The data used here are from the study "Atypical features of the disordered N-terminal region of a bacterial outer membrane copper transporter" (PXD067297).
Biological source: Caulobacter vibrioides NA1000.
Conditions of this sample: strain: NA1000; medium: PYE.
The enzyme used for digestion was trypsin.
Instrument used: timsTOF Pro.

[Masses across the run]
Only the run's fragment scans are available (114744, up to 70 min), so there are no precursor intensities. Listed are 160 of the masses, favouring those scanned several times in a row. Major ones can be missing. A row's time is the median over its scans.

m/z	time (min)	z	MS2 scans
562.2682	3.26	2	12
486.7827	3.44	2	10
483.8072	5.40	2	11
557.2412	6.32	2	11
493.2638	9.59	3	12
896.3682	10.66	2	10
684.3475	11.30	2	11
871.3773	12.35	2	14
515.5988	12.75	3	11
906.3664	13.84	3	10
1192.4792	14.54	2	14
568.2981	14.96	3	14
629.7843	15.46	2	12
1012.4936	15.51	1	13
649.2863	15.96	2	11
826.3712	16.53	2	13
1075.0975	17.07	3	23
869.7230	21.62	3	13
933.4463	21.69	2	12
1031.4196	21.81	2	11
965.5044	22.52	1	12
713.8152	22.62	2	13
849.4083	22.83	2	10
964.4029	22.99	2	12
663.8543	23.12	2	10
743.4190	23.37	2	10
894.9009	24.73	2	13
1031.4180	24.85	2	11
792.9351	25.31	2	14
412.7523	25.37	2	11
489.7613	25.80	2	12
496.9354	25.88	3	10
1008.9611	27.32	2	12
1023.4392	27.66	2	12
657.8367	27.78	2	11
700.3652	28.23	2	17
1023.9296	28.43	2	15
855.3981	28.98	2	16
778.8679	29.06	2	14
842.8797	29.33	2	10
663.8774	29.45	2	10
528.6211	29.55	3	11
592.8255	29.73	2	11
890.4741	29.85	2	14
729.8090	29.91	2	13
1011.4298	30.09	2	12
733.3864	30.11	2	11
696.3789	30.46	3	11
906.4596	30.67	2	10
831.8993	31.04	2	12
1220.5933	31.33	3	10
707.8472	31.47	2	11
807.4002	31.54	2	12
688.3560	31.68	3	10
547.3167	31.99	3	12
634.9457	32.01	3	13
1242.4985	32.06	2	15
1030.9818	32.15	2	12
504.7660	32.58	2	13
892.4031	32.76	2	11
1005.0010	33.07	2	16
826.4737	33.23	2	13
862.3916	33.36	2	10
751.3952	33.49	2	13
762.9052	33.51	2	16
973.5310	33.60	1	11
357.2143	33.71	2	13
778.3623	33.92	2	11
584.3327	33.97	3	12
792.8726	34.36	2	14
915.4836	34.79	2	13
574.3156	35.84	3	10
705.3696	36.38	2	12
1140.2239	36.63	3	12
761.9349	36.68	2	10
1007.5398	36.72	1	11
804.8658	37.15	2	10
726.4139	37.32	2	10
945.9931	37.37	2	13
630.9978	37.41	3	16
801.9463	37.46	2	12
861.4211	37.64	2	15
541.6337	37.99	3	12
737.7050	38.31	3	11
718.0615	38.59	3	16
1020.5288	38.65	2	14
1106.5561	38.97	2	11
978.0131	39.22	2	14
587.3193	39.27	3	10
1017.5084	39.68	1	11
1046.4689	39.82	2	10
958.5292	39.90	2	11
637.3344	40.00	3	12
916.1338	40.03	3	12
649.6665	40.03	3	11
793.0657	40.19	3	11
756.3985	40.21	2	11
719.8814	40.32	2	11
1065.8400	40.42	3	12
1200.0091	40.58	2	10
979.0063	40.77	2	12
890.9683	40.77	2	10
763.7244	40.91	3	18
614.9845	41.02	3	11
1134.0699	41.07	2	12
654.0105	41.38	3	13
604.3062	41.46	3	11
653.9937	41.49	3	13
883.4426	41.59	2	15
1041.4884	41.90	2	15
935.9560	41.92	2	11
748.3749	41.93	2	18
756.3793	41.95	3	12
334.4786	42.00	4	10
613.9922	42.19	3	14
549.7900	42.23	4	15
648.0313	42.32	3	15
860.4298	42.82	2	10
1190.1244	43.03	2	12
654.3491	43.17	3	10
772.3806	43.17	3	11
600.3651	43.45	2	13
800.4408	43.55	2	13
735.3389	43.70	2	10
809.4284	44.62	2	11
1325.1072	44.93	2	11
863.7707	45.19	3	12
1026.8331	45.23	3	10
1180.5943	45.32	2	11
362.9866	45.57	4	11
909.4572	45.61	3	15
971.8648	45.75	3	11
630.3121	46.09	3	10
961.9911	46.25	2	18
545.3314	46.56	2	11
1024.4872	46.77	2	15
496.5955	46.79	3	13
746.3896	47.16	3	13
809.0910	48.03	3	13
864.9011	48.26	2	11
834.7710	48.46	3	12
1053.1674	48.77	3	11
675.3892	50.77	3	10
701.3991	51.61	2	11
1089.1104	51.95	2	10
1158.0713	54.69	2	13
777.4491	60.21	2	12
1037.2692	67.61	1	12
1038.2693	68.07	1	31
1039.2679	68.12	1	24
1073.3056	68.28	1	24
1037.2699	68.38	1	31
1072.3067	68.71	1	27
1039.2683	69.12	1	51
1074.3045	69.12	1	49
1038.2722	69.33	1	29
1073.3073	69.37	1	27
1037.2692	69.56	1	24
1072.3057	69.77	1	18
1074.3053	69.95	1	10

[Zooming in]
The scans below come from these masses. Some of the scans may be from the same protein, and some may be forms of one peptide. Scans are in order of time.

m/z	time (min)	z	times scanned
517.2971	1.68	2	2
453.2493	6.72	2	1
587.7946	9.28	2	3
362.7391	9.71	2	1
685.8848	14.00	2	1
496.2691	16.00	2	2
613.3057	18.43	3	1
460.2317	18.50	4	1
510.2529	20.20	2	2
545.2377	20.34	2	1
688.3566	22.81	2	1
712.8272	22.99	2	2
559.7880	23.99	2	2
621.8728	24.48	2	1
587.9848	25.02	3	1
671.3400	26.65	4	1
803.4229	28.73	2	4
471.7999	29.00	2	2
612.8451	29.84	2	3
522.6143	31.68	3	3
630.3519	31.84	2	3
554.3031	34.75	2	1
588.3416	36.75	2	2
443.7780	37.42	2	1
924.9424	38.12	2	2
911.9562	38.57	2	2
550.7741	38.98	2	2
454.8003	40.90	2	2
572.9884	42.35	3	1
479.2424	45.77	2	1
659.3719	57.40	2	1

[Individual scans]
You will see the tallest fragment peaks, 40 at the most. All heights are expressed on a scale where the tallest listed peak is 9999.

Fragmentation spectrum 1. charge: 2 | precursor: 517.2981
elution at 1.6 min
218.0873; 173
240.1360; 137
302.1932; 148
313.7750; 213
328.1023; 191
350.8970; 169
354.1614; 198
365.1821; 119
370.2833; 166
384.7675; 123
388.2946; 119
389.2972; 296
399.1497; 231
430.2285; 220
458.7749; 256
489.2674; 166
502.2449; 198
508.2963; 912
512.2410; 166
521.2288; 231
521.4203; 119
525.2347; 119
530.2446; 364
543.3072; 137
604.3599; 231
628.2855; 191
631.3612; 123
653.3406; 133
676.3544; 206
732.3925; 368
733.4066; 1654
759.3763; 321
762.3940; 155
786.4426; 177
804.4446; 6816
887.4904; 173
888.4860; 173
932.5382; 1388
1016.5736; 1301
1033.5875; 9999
Putative peptide: TKAESELKK
How sure: 0.99
From: Lon protease (lon, B8GX12)
Identified fragments: 388.2946 = y3, 604.3599 = y5, 733.4066 = y6, 804.4446 = y7, 932.5382 = y8, 430.2285 = b4, 759.3763 = b7, 887.4904 = b8, 370.2833 = y3-H2O, 786.4426 = y7-H2O, 628.2855 = b6-H2O, 508.2963 = parent-H2O 2+, 1033.5875 = parent, 888.4860 = b8 13C

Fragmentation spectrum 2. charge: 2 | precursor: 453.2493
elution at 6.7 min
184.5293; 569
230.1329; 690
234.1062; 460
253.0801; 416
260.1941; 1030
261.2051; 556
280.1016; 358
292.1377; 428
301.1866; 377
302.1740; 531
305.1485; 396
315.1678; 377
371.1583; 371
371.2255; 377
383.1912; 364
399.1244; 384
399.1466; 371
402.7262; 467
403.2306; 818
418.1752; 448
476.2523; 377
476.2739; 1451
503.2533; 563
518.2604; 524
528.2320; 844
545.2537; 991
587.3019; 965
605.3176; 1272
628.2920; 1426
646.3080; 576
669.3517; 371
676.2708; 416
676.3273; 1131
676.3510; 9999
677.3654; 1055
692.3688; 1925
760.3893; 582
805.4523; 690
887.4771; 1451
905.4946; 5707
Against scan 1, this peptide measures about 128.10 Da lighter. Shifted by that mass: scan 1's y3 to 260.1941 (y2 here), y5 to 476.2739 (y4 here), y6 to 605.3176 (y5 here), y7 to 676.3510 (y6 here).
Putative peptide: TKAESELK
How sure: 0.99
From: Lon protease (lon, B8GX12)
Identified fragments: 260.1941 = y2, 476.2739 = y4, 605.3176 = y5, 676.3510 = y6, 402.7262 = y7 2+, 301.1866 = b3, 646.3080 = b6, 371.2255 = y3-H2O, 587.3019 = y5-H2O, 628.2920 = b6-H2O, 905.4946 = parent

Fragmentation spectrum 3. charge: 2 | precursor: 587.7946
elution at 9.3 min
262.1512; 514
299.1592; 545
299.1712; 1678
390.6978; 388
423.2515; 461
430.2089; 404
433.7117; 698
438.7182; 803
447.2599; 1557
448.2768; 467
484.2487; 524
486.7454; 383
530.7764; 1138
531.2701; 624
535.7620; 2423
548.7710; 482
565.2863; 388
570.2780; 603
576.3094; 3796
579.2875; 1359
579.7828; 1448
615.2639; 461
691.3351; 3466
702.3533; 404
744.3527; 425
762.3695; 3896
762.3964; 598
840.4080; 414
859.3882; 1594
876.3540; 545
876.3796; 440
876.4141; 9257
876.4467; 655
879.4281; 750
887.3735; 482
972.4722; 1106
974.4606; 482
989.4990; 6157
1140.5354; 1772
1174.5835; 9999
Putative peptide: NALNADEGKSR
How sure: 0.99
From: Carboxy-terminal processing protease (CCNA_03548, A0A0H3CF90)
Identified fragments: 262.1512 = y2, 447.2599 = y4, 576.3094 = y5, 691.3351 = y6, 762.3695 = y7, 876.4141 = y8, 438.7182 = y8 2+, 989.4990 = y9, 530.7764 = y10 2+, 299.1712 = b3, 484.2487 = b5, 744.3527 = y7-H2O, 859.3882 = y8-NH3, 972.4722 = y9-NH3, 486.7454 = y9-NH3 2+, 579.2875 = parent-NH3 2+, 1174.5835 = parent

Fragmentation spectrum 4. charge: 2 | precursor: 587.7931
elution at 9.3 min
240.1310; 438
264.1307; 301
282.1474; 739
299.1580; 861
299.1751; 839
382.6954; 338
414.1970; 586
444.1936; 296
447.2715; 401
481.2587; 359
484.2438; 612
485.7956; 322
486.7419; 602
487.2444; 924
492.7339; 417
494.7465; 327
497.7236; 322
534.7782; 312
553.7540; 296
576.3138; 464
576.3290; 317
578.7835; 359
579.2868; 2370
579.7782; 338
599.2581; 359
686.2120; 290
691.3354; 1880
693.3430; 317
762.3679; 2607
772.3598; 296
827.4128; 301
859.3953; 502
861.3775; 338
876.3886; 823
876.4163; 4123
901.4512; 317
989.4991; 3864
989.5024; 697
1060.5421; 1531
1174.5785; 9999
The same precursor as scan 3 and at about the same time. Recurring here: scan 3's b3, b5, y4, y5, y6, y7, y8 and y9.
Putative peptide: NALNADEGKSR
How sure: 0.99
From: Carboxy-terminal processing protease (CCNA_03548, A0A0H3CF90)
Identified fragments: 447.2715 = y4, 576.3138 = y5, 691.3354 = y6, 762.3679 = y7, 876.4163 = y8, 989.5024 = y9, 1060.5421 = y10, 299.1751 = b3, 484.2438 = b5, 859.3953 = y8-NH3, 486.7419 = y9-NH3 2+, 282.1474 = b3-NH3, 578.7835 = parent-H2O 2+, 579.2868 = parent-NH3 2+, 1174.5785 = parent, 414.1970 = LNAD internal

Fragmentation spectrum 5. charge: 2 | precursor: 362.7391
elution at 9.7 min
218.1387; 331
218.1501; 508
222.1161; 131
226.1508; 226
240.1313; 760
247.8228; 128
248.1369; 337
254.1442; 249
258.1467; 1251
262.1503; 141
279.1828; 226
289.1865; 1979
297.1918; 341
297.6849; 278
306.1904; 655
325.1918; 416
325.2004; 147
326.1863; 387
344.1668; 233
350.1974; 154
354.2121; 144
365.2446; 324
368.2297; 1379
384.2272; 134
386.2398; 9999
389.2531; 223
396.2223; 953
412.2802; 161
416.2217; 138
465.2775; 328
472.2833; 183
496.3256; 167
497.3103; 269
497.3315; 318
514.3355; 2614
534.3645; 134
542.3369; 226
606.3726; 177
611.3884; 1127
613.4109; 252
Putative peptide: LPKPAAK
How sure: 0.99
From: Carboxy-terminal processing protease (CCNA_03548, A0A0H3CF90)
Identified fragments: 218.1501 = y2, 289.1865 = y3, 386.2398 = y4, 514.3355 = y5, 611.3884 = y6, 368.2297 = y4-H2O, 497.3103 = y5-NH3, 297.6849 = y6-NH3 2+, 297.1918 = KPA internal

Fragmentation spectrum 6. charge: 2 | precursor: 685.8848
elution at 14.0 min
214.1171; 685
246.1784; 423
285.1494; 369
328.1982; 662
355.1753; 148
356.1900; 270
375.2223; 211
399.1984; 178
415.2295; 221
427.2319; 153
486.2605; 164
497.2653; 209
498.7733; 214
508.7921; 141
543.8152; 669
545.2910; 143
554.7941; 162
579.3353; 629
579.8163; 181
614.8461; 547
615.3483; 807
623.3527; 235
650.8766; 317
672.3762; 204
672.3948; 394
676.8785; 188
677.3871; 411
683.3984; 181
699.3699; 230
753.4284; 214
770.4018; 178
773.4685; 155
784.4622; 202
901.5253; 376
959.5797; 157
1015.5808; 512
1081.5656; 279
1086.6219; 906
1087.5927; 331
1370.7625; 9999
Putative peptide: AAAAAGGKTPVTEVK
How sure: 0.99
From: Carboxy-terminal processing protease (CCNA_03548, A0A0H3CF90)
Identified fragments: 246.1784 = y2, 375.2223 = y3, 672.3948 = y6, 901.5253 = y8, 1015.5808 = y10, 1086.6219 = y11, 543.8152 = y11 2+, 579.3353 = y12 2+, 614.8461 = y13 2+, 214.1171 = b3, 356.1900 = b5, 699.3699 = b9, 498.7733 = b12 2+, 554.7941 = b13-NH3 2+, 328.1982 = a5, 676.8785 = parent-H2O 2+, 1370.7625 = parent, 615.3483 = y13 2+ 13C

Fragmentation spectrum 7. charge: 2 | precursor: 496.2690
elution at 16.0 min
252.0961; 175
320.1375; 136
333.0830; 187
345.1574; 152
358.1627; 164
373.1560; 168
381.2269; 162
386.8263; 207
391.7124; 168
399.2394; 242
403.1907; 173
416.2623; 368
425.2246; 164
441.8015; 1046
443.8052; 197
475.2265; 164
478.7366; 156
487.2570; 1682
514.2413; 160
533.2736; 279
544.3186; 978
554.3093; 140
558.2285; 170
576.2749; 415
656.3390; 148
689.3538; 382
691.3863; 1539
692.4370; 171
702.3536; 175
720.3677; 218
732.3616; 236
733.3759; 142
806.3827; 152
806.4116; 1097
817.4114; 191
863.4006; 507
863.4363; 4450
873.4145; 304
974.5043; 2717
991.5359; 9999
Putative peptide: KGDFQLQR
How sure: 0.99
From: Carboxy-terminal processing protease (CCNA_03548, A0A0H3CF90)
Identified fragments: 416.2623 = y3, 544.3186 = y4, 691.3863 = y5, 806.4116 = y6, 863.4363 = y7, 576.2749 = b5, 689.3538 = b6, 817.4114 = b7, 399.2394 = y3-NH3, 487.2570 = parent-H2O 2+

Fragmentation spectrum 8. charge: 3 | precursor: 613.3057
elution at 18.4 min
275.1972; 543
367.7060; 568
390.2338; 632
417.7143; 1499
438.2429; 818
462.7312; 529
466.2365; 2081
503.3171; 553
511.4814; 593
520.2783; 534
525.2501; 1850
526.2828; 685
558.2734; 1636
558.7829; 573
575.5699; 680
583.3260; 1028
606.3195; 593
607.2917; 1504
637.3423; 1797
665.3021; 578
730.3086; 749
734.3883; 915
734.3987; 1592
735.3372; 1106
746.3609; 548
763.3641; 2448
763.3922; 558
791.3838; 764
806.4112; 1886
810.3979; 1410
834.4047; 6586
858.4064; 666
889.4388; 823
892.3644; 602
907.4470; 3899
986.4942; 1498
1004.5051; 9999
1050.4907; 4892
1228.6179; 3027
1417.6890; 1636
Putative peptide: VGAHTPAEAPPTGFDDKK
How sure: 0.90
From: Carboxy-terminal processing protease (CCNA_03548, A0A0H3CF90)
Identified fragments: 390.2338 = y3, 810.3979 = y7, 907.4470 = y8, 1004.5051 = y9, 466.2365 = b5, 763.3641 = b8, 834.4047 = b9, 417.7143 = b9 2+, 889.4388 = y8-H2O, 986.4942 = y9-H2O, 438.2429 = a5, 806.4112 = a9

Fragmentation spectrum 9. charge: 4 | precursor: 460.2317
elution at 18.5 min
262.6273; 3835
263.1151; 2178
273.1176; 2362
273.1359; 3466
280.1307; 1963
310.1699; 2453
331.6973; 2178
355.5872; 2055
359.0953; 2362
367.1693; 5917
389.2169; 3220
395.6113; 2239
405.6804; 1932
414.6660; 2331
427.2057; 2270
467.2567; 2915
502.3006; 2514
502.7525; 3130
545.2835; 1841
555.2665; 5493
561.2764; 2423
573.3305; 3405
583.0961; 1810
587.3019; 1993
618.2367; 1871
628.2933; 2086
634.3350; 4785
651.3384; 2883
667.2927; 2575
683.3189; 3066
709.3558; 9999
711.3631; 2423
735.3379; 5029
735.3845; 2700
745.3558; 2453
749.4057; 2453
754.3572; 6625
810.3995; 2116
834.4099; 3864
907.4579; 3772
Same neutral mass as scan 8, in a different charge state and at about the same time. The peaks in common include scan 8's b9, y7 and y8.
Putative peptide: VGAHTPAEAPPTGFDDKK
How sure: 0.90
From: Carboxy-terminal processing protease (CCNA_03548, A0A0H3CF90)
Identified fragments: 709.3558 = y6, 810.3995 = y7, 907.4579 = y8, 502.7525 = y9 2+, 561.2764 = y16 3+, 634.3350 = b7, 834.4099 = b9, 545.2835 = b6-H2O, 745.3558 = b8-H2O

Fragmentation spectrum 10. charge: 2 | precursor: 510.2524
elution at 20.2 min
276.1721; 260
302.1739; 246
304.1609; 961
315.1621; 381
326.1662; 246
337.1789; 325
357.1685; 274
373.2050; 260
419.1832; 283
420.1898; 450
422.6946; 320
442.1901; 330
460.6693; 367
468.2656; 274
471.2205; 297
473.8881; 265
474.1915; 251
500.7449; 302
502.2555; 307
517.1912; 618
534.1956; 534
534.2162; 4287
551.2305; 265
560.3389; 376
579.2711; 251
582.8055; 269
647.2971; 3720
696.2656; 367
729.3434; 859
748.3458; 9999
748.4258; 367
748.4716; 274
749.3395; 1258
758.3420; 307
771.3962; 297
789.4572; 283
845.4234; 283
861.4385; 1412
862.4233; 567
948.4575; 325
Putative peptide: ASITIDDER
How sure: 0.99
From: Lon protease (lon, B8GX12)
Identified fragments: 304.1609 = y2, 419.1832 = y3, 534.2162 = y4, 647.2971 = y5, 748.3458 = y6, 861.4385 = y7, 948.4575 = y8, 373.2050 = b4, 517.1912 = y4-NH3

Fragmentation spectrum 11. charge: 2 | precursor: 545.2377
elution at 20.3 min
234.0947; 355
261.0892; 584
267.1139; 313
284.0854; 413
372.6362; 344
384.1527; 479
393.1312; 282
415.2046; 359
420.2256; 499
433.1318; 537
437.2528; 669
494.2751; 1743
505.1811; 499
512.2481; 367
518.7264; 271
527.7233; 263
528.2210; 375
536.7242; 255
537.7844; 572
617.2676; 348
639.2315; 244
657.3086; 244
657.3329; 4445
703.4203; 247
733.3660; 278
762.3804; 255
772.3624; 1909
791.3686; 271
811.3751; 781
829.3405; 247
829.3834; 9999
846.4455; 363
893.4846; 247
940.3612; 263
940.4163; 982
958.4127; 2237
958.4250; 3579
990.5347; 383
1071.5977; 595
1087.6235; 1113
Putative peptide: MEGDYGYVR
How sure: 0.99
From: Carboxy-terminal processing protease (CCNA_03548, A0A0H3CF90)
Identified fragments: 437.2528 = y3, 494.2751 = y4, 657.3329 = y5, 772.3624 = y6, 829.3834 = y7, 958.4250 = y8, 261.0892 = b2, 433.1318 = b4, 420.2256 = y3-NH3, 811.3751 = y7-H2O, 940.4163 = y8-H2O, 536.7242 = parent-NH3 2+, 384.1527 = YGY internal

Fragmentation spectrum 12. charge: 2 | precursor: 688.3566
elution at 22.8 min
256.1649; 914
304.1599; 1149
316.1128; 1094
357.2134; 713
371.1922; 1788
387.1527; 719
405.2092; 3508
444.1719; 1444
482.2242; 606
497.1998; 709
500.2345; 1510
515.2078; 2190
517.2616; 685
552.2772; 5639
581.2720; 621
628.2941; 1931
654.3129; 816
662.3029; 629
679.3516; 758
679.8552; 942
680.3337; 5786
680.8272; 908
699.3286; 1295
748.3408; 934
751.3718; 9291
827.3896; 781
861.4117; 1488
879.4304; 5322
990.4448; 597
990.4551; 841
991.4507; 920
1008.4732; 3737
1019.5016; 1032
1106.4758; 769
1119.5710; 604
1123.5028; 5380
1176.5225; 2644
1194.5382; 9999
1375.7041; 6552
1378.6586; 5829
Putative peptide: EKVASITIDDER
How sure: 0.90
From: Lon protease (lon, B8GX12)
Identified fragments: 304.1599 = y2, 748.3408 = y6, 1019.5016 = y9, 357.2134 = b3, 679.3516 = parent-H2O 2+, 679.8552 = parent-NH3 2+, 1375.7041 = parent

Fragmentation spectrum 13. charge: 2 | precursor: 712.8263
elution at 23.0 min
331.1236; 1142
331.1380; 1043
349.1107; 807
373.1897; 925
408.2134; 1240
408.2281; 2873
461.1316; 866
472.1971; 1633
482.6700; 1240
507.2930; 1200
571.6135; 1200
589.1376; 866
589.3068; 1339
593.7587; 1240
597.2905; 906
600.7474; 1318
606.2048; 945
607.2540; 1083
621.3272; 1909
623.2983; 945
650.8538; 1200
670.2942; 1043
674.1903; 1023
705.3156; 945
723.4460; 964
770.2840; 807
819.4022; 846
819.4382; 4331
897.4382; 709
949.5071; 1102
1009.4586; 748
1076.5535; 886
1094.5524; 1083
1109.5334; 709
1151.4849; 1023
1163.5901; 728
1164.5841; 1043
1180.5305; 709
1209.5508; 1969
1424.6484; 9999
Putative peptide: NM(ox)SPMSAESTVVR
How sure: 0.85
Lower-ranked matches: NMSPM(ox)SAESTVVR [0.05]
From: Lon protease (lon, B8GX12)
Identified fragments for the leading candidate: 1076.5535 = y10, 1163.5901 = y11, 349.1107 = b3, 1151.4849 = b11, 1424.6484 = parent, 1164.5841 = y11 13C

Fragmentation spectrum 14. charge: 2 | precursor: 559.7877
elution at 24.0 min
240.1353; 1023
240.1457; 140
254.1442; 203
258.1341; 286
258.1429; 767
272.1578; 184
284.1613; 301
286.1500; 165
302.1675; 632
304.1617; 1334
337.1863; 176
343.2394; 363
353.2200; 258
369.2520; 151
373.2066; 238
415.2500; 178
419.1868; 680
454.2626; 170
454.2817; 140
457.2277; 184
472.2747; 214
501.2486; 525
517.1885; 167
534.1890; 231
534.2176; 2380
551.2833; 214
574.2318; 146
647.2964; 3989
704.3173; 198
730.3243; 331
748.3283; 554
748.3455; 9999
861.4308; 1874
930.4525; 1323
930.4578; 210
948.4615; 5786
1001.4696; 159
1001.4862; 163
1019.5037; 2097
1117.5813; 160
Compared with scan 10, this peptide measures about 99.07 Da heavier. Shared peaks include scan 10's y2, y3, y4, y5, y6, y7 and y8. Moved by the same mass: that scan's b4 to 472.2747 (b5 here).
Putative peptide: VASITIDDER
How sure: 0.99
From: Lon protease (lon, B8GX12)
Identified fragments: 304.1617 = y2, 419.1868 = y3, 534.2176 = y4, 647.2964 = y5, 748.3455 = y6, 861.4308 = y7, 948.4615 = y8, 1019.5037 = y9, 258.1429 = b3, 472.2747 = b5, 286.1500 = y2-H2O, 517.1885 = y4-NH3, 730.3243 = y6-H2O, 930.4525 = y8-H2O, 1001.4862 = y9-H2O, 501.2486 = y9-H2O 2+, 240.1353 = b3-H2O, 353.2200 = b4-H2O, 454.2626 = b5-H2O, 272.1578 = ASI internal, 373.2066 = ASIT internal

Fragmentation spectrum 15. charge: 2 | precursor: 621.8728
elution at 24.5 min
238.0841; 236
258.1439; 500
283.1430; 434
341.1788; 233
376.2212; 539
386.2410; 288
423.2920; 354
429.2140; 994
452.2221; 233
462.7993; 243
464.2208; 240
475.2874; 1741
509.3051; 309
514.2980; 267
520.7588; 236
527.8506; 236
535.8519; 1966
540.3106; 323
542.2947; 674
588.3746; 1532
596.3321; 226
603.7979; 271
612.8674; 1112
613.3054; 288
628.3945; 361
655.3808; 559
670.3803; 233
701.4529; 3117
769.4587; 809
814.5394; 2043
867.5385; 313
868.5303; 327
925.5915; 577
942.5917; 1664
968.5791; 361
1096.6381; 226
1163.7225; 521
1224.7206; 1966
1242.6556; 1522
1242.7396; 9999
Putative peptide: GDKQILLVTQK
How sure: 0.99
From: Lon protease (lon, B8GX12)
Identified fragments: 376.2212 = y3, 475.2874 = y4, 588.3746 = y5, 701.4529 = y6, 814.5394 = y7, 942.5917 = y8, 535.8519 = y9 2+, 429.2140 = b4, 542.2947 = b5, 655.3808 = b6, 867.5385 = b8, 968.5791 = b9, 1096.6381 = b10, 258.1439 = y2-NH3, 462.7993 = y8-H2O 2+, 283.1430 = b3-H2O, 540.3106 = b10-NH3 2+, 514.2980 = a5, 612.8674 = parent-H2O 2+, 1242.7396 = parent

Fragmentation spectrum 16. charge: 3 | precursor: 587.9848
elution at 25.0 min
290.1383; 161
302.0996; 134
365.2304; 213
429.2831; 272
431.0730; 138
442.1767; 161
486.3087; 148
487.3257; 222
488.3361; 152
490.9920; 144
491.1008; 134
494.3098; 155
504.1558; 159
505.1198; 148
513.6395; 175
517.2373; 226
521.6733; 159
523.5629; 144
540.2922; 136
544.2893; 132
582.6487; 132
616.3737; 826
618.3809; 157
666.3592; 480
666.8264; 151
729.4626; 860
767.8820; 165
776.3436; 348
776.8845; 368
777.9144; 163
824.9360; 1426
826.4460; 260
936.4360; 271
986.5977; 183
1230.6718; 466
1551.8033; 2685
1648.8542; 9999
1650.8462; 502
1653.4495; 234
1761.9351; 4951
Putative peptide: IPGYTEDEKLEIAKR
How sure: 0.99
From: Lon protease (lon, B8GX12)
Identified fragments: 487.3257 = y4, 616.3737 = y5, 729.4626 = y6, 365.2304 = y6 2+, 429.2831 = y7 2+, 986.5977 = y8, 1230.6718 = y10, 666.3592 = y11 2+, 1551.8033 = y13, 1648.8542 = y14, 824.9360 = y14 2+, 776.3436 = b7, 517.2373 = b9 2+, 767.8820 = y13-NH3 2+, 1761.9351 = parent

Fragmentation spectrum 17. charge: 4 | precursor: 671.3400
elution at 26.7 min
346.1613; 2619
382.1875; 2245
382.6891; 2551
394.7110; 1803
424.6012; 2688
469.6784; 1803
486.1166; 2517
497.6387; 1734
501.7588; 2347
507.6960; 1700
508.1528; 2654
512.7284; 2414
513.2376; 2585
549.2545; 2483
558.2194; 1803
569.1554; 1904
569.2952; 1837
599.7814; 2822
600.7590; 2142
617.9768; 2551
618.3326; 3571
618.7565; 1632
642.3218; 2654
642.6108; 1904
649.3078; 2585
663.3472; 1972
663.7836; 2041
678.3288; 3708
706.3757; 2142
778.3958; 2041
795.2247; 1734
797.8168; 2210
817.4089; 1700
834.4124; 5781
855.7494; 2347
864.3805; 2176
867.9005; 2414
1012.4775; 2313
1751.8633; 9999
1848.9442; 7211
Compared with scan 8, this peptide measures about 844.44 Da heavier. Shared peaks include that scan's b9. Moved by the same mass: scan 8's y8 to 1751.8633 (y15 here), y9 to 1848.9442 (y16 here).
Putative peptide: VGAHTPAEAPPTGFDDKKGDFQLQR
How sure: 0.60
Lower-ranked matches: anything else [0.40]
From: Carboxy-terminal processing protease (CCNA_03548, A0A0H3CF90), if the peptide is right
Identified fragments: 1751.8633 = y15, 1848.9442 = y16, 382.1875 = b8 2+, 834.4124 = b9, 394.7110 = y6-H2O 2+

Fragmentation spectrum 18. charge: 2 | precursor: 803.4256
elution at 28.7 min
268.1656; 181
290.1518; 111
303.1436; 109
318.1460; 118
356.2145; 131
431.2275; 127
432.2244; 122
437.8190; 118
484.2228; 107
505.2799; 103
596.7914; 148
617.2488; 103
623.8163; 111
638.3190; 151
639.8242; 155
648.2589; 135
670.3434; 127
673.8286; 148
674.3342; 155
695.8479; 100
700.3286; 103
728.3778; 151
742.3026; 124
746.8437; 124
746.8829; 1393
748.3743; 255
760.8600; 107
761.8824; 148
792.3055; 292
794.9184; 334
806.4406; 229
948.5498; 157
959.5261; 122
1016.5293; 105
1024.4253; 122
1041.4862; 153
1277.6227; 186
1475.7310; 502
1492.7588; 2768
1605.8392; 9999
Putative peptide: IPGYTEDEKLEIAK
How sure: 0.90
From: Lon protease (lon, B8GX12)
Identified fragments: 1492.7588 = y13, 746.8829 = y13 2+, 268.1656 = b3, 431.2275 = b4, 638.3190 = b11 2+, 1475.7310 = y13-NH3, 794.9184 = parent-NH3 2+, 1605.8392 = parent, 318.1460 = PGY internal

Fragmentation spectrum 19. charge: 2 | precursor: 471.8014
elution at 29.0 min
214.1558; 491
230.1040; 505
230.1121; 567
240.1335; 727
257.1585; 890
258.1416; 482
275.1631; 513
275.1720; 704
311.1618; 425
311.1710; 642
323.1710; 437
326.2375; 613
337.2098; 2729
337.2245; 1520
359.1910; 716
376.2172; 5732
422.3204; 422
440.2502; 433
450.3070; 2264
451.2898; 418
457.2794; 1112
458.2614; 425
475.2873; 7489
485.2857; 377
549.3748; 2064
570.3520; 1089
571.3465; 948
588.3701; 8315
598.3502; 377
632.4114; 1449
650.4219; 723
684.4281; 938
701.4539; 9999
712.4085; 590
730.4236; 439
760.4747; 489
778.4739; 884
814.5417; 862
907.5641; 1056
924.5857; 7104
Compared with scan 15, this peptide measures about 300.14 Da lighter. Recurring here: that scan's y3, y4, y5, y6 and y7.
Putative peptide: QILLVTQK
How sure: 0.99
From: Lon protease (lon, B8GX12)
Identified fragments: 275.1720 = y2, 376.2172 = y3, 475.2873 = y4, 588.3701 = y5, 701.4539 = y6, 814.5417 = y7, 257.1585 = y2-H2O, 258.1416 = y2-NH3, 359.1910 = y3-NH3, 457.2794 = y4-H2O, 458.2614 = y4-NH3, 570.3520 = y5-H2O, 571.3465 = y5-NH3, 684.4281 = y6-NH3, 337.2245 = b3-H2O, 450.3070 = b4-H2O, 451.2898 = b4-NH3, 549.3748 = b5-H2O, 650.4219 = b6-H2O, 778.4739 = b7-H2O, 214.1558 = a2, 230.1121 = TQ internal

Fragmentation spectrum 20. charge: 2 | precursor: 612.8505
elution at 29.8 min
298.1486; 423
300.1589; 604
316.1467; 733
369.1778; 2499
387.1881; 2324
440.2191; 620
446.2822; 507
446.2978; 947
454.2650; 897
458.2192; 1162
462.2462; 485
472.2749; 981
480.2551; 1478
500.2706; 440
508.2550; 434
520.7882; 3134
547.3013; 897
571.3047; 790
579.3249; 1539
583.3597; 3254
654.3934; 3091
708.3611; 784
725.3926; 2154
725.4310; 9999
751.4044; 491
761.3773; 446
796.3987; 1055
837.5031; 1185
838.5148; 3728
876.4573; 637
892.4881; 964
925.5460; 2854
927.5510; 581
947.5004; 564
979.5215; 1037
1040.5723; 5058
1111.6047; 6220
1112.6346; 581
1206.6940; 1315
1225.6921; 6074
Putative peptide: LADSIAAHLSVK
How sure: 0.99
From: Lon protease (lon, B8GX12)
Identified fragments: 446.2978 = y4, 583.3597 = y5, 654.3934 = y6, 725.4310 = y7, 838.5148 = y8, 925.5460 = y9, 1040.5723 = y10, 520.7882 = y10 2+, 1111.6047 = y11, 300.1589 = b3, 387.1881 = b4, 500.2706 = b5, 571.3047 = b6, 892.4881 = b9, 979.5215 = b10, 547.3013 = y11-H2O 2+, 369.1778 = b4-H2O, 472.2749 = a5

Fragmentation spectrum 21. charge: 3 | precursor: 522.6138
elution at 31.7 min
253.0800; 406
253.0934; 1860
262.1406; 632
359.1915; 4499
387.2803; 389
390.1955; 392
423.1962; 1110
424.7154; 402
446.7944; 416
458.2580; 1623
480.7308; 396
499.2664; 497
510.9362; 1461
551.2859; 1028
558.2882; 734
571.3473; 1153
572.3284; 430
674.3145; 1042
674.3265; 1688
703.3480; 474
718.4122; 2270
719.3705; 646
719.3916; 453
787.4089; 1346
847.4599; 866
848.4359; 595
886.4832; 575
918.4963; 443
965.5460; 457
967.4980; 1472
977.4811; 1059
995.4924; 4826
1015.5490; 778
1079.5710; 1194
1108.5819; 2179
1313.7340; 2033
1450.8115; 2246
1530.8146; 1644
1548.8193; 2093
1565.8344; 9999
Putative peptide: DHGLKPAEFIVPDK
How sure: 0.99
From: Lon protease (lon, B8GX12)
Identified fragments: 262.1406 = y2, 359.1915 = y3, 458.2580 = y4, 571.3473 = y5, 718.4122 = y6, 847.4599 = y7, 918.4963 = y8, 1015.5490 = y9, 572.3284 = y10 2+, 1313.7340 = y12, 1450.8115 = y13, 253.0934 = b2, 423.1962 = b4, 551.2859 = b5, 719.3916 = b7, 848.4359 = b8, 424.7154 = b8 2+, 995.4924 = b9, 1108.5819 = b10, 499.2664 = y9-H2O 2+, 977.4811 = b9-H2O, 967.4980 = a9, 1565.8344 = parent

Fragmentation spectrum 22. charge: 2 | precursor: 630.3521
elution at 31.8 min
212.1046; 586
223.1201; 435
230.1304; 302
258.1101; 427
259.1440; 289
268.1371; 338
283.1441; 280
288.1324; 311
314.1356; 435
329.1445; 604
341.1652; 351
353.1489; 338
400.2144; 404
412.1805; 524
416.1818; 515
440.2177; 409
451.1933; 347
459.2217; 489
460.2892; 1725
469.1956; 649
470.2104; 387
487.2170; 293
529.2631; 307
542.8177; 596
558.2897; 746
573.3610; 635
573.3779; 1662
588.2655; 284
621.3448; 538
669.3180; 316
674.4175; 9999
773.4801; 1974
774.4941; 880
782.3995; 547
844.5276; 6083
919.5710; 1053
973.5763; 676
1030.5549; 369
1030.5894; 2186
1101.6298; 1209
Putative peptide: GTAGEAVTLTIAR
How sure: 0.99
From: Carboxy-terminal processing protease (CCNA_03548, A0A0H3CF90)
Identified fragments: 460.2892 = y4, 573.3779 = y5, 674.4175 = y6, 773.4801 = y7, 844.5276 = y8, 973.5763 = y9, 1030.5894 = y10, 1101.6298 = y11, 416.1818 = b5, 487.2170 = b6, 212.1046 = b3-H2O, 469.1956 = b6-H2O, 669.3180 = b8-H2O, 782.3995 = b9-H2O, 459.2217 = a6, 621.3448 = parent-H2O 2+, 258.1101 = AGE internal, 329.1445 = AGEA internal

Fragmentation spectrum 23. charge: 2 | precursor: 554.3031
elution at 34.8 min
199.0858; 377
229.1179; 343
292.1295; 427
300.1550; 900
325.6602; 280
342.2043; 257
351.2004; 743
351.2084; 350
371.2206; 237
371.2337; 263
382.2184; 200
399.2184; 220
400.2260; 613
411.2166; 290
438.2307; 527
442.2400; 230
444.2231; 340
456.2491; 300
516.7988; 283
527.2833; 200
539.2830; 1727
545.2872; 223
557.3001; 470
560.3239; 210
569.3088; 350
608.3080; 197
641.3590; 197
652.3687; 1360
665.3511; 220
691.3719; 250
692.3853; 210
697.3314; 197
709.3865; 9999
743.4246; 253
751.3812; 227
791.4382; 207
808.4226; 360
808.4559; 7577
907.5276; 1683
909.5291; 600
Putative peptide: AEVVGLTSFGK
How sure: 0.99
From: Carboxy-terminal processing protease (CCNA_03548, A0A0H3CF90)
Identified fragments: 351.2004 = y3, 438.2307 = y4, 539.2830 = y5, 652.3687 = y6, 709.3865 = y7, 808.4559 = y8, 907.5276 = y9, 300.1550 = b3, 399.2184 = b4, 456.2491 = b5, 691.3719 = y7-H2O, 791.4382 = y8-NH3, 229.1179 = EV internal, 292.1295 = SFG internal

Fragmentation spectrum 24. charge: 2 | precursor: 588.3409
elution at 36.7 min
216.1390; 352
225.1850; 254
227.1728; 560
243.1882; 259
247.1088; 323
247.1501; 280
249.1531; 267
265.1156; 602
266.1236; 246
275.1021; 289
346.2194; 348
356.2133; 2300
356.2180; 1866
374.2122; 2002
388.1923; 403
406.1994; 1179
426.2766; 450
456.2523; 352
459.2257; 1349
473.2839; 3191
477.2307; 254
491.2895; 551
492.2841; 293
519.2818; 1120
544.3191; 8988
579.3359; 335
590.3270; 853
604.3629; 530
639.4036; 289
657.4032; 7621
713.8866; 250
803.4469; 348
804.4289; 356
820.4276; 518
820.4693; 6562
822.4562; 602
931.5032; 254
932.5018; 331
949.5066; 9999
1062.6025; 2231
Putative peptide: ILEYLAVQAR
How sure: 0.99
From: Lon protease (lon, B8GX12)
Identified fragments: 374.2122 = y3, 473.2839 = y4, 544.3191 = y5, 657.4032 = y6, 820.4693 = y7, 949.5066 = y8, 1062.6025 = y9, 227.1728 = b2, 356.2180 = b3, 519.2818 = b4, 456.2523 = y4-NH3, 803.4469 = y7-NH3, 931.5032 = y8-H2O, 491.2895 = a4, 579.3359 = parent-H2O 2+, 406.1994 = LEY internal, 477.2307 = EYLA internal

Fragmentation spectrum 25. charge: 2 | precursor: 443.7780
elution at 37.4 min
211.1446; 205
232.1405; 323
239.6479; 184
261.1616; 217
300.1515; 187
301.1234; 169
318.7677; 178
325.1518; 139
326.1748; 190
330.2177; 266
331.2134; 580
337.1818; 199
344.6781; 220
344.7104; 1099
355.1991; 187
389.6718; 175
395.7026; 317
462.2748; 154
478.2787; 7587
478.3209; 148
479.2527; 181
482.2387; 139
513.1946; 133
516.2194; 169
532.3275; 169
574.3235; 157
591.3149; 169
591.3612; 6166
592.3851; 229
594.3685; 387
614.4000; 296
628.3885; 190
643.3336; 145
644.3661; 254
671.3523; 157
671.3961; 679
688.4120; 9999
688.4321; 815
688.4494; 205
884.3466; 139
Putative peptide: VVPLFVGR
How sure: 0.99
From: Lon protease (lon, B8GX12)
Identified fragments: 232.1405 = y2, 331.2134 = y3, 478.2787 = y4, 591.3612 = y5, 688.4120 = y6, 344.7104 = y6 2+, 671.3961 = y6-NH3, 211.1446 = PL internal, 261.1616 = LF internal

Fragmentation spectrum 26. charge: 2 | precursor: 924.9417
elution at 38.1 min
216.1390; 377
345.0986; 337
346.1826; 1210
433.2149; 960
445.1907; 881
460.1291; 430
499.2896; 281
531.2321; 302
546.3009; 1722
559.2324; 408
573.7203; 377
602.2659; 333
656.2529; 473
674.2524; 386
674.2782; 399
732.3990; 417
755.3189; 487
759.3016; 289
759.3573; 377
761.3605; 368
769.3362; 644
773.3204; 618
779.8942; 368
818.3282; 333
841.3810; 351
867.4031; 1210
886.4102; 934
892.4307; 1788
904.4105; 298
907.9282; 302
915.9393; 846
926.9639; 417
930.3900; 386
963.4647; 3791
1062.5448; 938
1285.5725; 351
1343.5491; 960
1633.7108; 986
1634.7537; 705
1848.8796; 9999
Putative peptide: not identified

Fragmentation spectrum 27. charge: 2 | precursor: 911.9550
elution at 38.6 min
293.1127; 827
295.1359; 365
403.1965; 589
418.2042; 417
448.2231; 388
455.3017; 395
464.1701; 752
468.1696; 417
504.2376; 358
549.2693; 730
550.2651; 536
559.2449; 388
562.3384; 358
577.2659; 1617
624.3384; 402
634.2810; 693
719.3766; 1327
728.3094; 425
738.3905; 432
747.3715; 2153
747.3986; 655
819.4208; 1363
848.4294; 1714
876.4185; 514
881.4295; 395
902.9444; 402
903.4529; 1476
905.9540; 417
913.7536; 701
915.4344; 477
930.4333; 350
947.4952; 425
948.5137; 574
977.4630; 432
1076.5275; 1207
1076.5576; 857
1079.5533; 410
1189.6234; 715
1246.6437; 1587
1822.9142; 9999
Putative peptide: GEYGGLGLEVTSEEGVVK
How sure: 0.90
From: Carboxy-terminal processing protease (CCNA_03548, A0A0H3CF90)
Identified fragments: 747.3986 = y7, 848.4294 = y8, 947.4952 = y9, 1076.5576 = y10, 1189.6234 = y11, 1246.6437 = y12, 464.1701 = b5, 577.2659 = b6, 634.2810 = b7, 747.3715 = b8, 876.4185 = b9, 1076.5275 = b11, 559.2449 = b6-H2O, 549.2693 = a6, 719.3766 = a8, 902.9444 = parent-H2O 2+, 903.4529 = parent-NH3 2+, 1822.9142 = parent

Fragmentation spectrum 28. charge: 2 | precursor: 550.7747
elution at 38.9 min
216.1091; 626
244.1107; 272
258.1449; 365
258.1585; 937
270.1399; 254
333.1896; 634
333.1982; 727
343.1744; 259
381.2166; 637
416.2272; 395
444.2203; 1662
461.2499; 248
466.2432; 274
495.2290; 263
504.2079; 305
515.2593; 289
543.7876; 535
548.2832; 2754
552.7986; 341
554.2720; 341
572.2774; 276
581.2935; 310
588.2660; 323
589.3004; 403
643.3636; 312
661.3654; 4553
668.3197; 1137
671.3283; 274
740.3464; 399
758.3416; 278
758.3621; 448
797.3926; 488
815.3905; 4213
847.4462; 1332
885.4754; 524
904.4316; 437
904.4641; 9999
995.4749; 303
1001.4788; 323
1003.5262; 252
Putative peptide: VWFSEASFK
How sure: 0.99
From: Carboxy-terminal processing protease (CCNA_03548, A0A0H3CF90)
Identified fragments: 381.2166 = y3, 581.2935 = y5, 668.3197 = y6, 815.3905 = y7, 1001.4788 = y8, 797.3926 = y7-H2O, 258.1585 = a2

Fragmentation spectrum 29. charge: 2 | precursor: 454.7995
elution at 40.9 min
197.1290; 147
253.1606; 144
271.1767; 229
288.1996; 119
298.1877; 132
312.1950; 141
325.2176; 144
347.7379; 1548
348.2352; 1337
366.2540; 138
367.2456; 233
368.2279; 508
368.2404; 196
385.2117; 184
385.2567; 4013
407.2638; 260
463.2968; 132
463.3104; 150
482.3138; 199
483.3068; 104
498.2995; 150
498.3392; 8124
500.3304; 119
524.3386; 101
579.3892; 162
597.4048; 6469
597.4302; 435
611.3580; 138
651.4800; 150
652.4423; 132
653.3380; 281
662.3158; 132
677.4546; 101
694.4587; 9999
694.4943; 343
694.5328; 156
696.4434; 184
Putative peptide: TLPVLPLR
How sure: 0.99
From: Lon protease (lon, B8GX12)
Identified fragments: 288.1996 = y2, 385.2567 = y3, 498.3392 = y4, 597.4048 = y5, 694.4587 = y6, 347.7379 = y6 2+, 312.1950 = b3, 524.3386 = b5, 271.1767 = y2-NH3, 367.2456 = y3-H2O, 368.2279 = y3-NH3, 197.1290 = b2-H2O, 407.2638 = PVLP internal

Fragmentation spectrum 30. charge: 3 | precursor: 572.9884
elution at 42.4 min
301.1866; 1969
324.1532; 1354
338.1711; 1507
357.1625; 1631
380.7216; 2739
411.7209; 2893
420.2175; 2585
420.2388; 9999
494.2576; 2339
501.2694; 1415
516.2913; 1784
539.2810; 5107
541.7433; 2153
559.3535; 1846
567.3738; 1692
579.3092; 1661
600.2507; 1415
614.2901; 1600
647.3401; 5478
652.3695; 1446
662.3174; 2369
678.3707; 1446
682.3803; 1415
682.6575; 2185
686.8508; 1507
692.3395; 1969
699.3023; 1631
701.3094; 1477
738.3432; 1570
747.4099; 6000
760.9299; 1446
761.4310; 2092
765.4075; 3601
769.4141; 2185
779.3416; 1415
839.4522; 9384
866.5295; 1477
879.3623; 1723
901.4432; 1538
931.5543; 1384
Putative peptide: VPPEALASIPQIAEPGK
How sure: 0.90
From: Lon protease (lon, B8GX12)
Identified fragments: 301.1866 = y3, 501.2694 = y5, 839.4522 = y8, 420.2388 = y8 2+, 760.9299 = y15 2+, 494.2576 = b5, 678.3707 = b7, 765.4075 = b8, 411.7209 = y8-NH3 2+, 747.4099 = b8-H2O, 324.1532 = PPE internal, 539.2810 = PQIAE internal, 579.3092 = PPEALA internal, 761.4310 = y15 2+ 13C

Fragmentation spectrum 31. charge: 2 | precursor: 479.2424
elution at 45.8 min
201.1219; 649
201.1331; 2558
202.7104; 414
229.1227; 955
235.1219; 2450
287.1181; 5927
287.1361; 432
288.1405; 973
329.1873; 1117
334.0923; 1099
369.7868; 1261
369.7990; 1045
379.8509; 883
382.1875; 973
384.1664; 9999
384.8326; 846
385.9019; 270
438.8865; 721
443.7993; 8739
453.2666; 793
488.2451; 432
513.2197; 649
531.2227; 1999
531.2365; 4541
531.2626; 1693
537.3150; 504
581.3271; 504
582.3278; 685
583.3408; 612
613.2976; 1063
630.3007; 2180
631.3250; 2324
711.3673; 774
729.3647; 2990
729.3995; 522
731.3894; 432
Putative peptide: DIVVFPHM
How sure: 0.90
From: Lon protease (lon, B8GX12)
Identified fragments: 287.1181 = y2, 384.1664 = y3, 531.2365 = y4, 630.3007 = y5, 729.3647 = y6, 229.1227 = b2, 201.1219 = a2, 382.1875 = FPH internal

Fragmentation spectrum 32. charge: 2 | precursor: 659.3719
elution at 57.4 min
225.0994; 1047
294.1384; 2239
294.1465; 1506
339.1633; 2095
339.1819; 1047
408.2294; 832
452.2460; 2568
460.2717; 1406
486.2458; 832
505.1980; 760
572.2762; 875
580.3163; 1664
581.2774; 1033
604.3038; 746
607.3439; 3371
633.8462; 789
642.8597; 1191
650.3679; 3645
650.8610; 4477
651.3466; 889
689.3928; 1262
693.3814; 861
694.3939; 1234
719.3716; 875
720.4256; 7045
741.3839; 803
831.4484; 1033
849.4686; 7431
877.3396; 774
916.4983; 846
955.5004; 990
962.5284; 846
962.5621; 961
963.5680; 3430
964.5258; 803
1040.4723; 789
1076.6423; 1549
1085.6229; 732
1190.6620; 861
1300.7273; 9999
Putative peptide: QNLLEIFDVVK
How sure: 0.99
From: Lon protease (lon, B8GX12)
Identified fragments: 460.2717 = y4, 607.3439 = y5, 720.4256 = y6, 849.4686 = y7, 962.5621 = y8, 831.4484 = y7-H2O, 225.0994 = b2-H2O, 339.1633 = b3-NH3, 452.2460 = b4-NH3, 650.3679 = parent-H2O 2+, 650.8610 = parent-NH3 2+

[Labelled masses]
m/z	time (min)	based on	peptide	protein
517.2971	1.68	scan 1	TKAESELKK	lon
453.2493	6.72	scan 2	TKAESELK	lon
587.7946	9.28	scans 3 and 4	NALNADEGKSR	Carboxy-terminal processing protease (A0A0H3CF90)
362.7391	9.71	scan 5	LPKPAAK	Carboxy-terminal processing protease (A0A0H3CF90)
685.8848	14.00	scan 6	AAAAAGGKTPVTEVK	Carboxy-terminal processing protease (A0A0H3CF90)
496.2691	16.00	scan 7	KGDFQLQR	Carboxy-terminal processing protease (A0A0H3CF90)
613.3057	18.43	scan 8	VGAHTPAEAPPTGFDDKK	Carboxy-terminal processing protease (A0A0H3CF90)
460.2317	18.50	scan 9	VGAHTPAEAPPTGFDDKK	Carboxy-terminal processing protease (A0A0H3CF90)
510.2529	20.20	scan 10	ASITIDDER	lon
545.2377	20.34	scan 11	MEGDYGYVR	Carboxy-terminal processing protease (A0A0H3CF90)
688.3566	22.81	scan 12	EKVASITIDDER	lon
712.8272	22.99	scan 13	NM(ox)SPMSAESTVVR (site uncertain)	lon
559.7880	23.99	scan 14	VASITIDDER	lon
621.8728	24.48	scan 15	GDKQILLVTQK	lon
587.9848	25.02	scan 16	IPGYTEDEKLEIAKR	lon
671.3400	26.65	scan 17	VGAHTPAEAPPTGFDDKKGDFQLQR (uncertain)	Carboxy-terminal processing protease (A0A0H3CF90), if the peptide is right
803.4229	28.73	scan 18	IPGYTEDEKLEIAK	lon
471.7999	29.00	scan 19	QILLVTQK	lon
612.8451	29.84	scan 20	LADSIAAHLSVK	lon
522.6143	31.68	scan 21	DHGLKPAEFIVPDK	lon
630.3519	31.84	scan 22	GTAGEAVTLTIAR	Carboxy-terminal processing protease (A0A0H3CF90)
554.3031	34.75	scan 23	AEVVGLTSFGK	Carboxy-terminal processing protease (A0A0H3CF90)
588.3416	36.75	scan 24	ILEYLAVQAR	lon
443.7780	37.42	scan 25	VVPLFVGR	lon
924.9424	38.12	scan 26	unassigned	-
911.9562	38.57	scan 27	GEYGGLGLEVTSEEGVVK	Carboxy-terminal processing protease (A0A0H3CF90)
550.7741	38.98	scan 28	VWFSEASFK	Carboxy-terminal processing protease (A0A0H3CF90)
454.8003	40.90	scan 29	TLPVLPLR	lon
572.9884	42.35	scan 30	VPPEALASIPQIAEPGK	lon
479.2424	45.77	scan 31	DIVVFPHM	lon
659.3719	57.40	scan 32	QNLLEIFDVVK	lon

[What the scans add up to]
- Scans 1, 2, 10, 12, 13, 14, 15, 16, 18, 19, 20, 21, 24, 25, 29, 30, 31 and 32: 18 peptides of Lon protease (lon, B8GX12). These scans cover residues 6-29, 42-52, 144-172, 177-187, 265-273, 276-288, 330-339, 486-500, 509-522 and 558-569 of its 799 residues.
- Scans 3, 4, 5, 6, 7, 8, 9, 11, 22, 23, 27 and 28: 10 peptides of Carboxy-terminal processing protease (CCNA_03548, A0A0H3CF90). These scans cover residues 96-113, 156-168, 192-200, 309-319, 376-420, 436-442 and 450-464 of its 464 residues. Scan 17 may belong here too.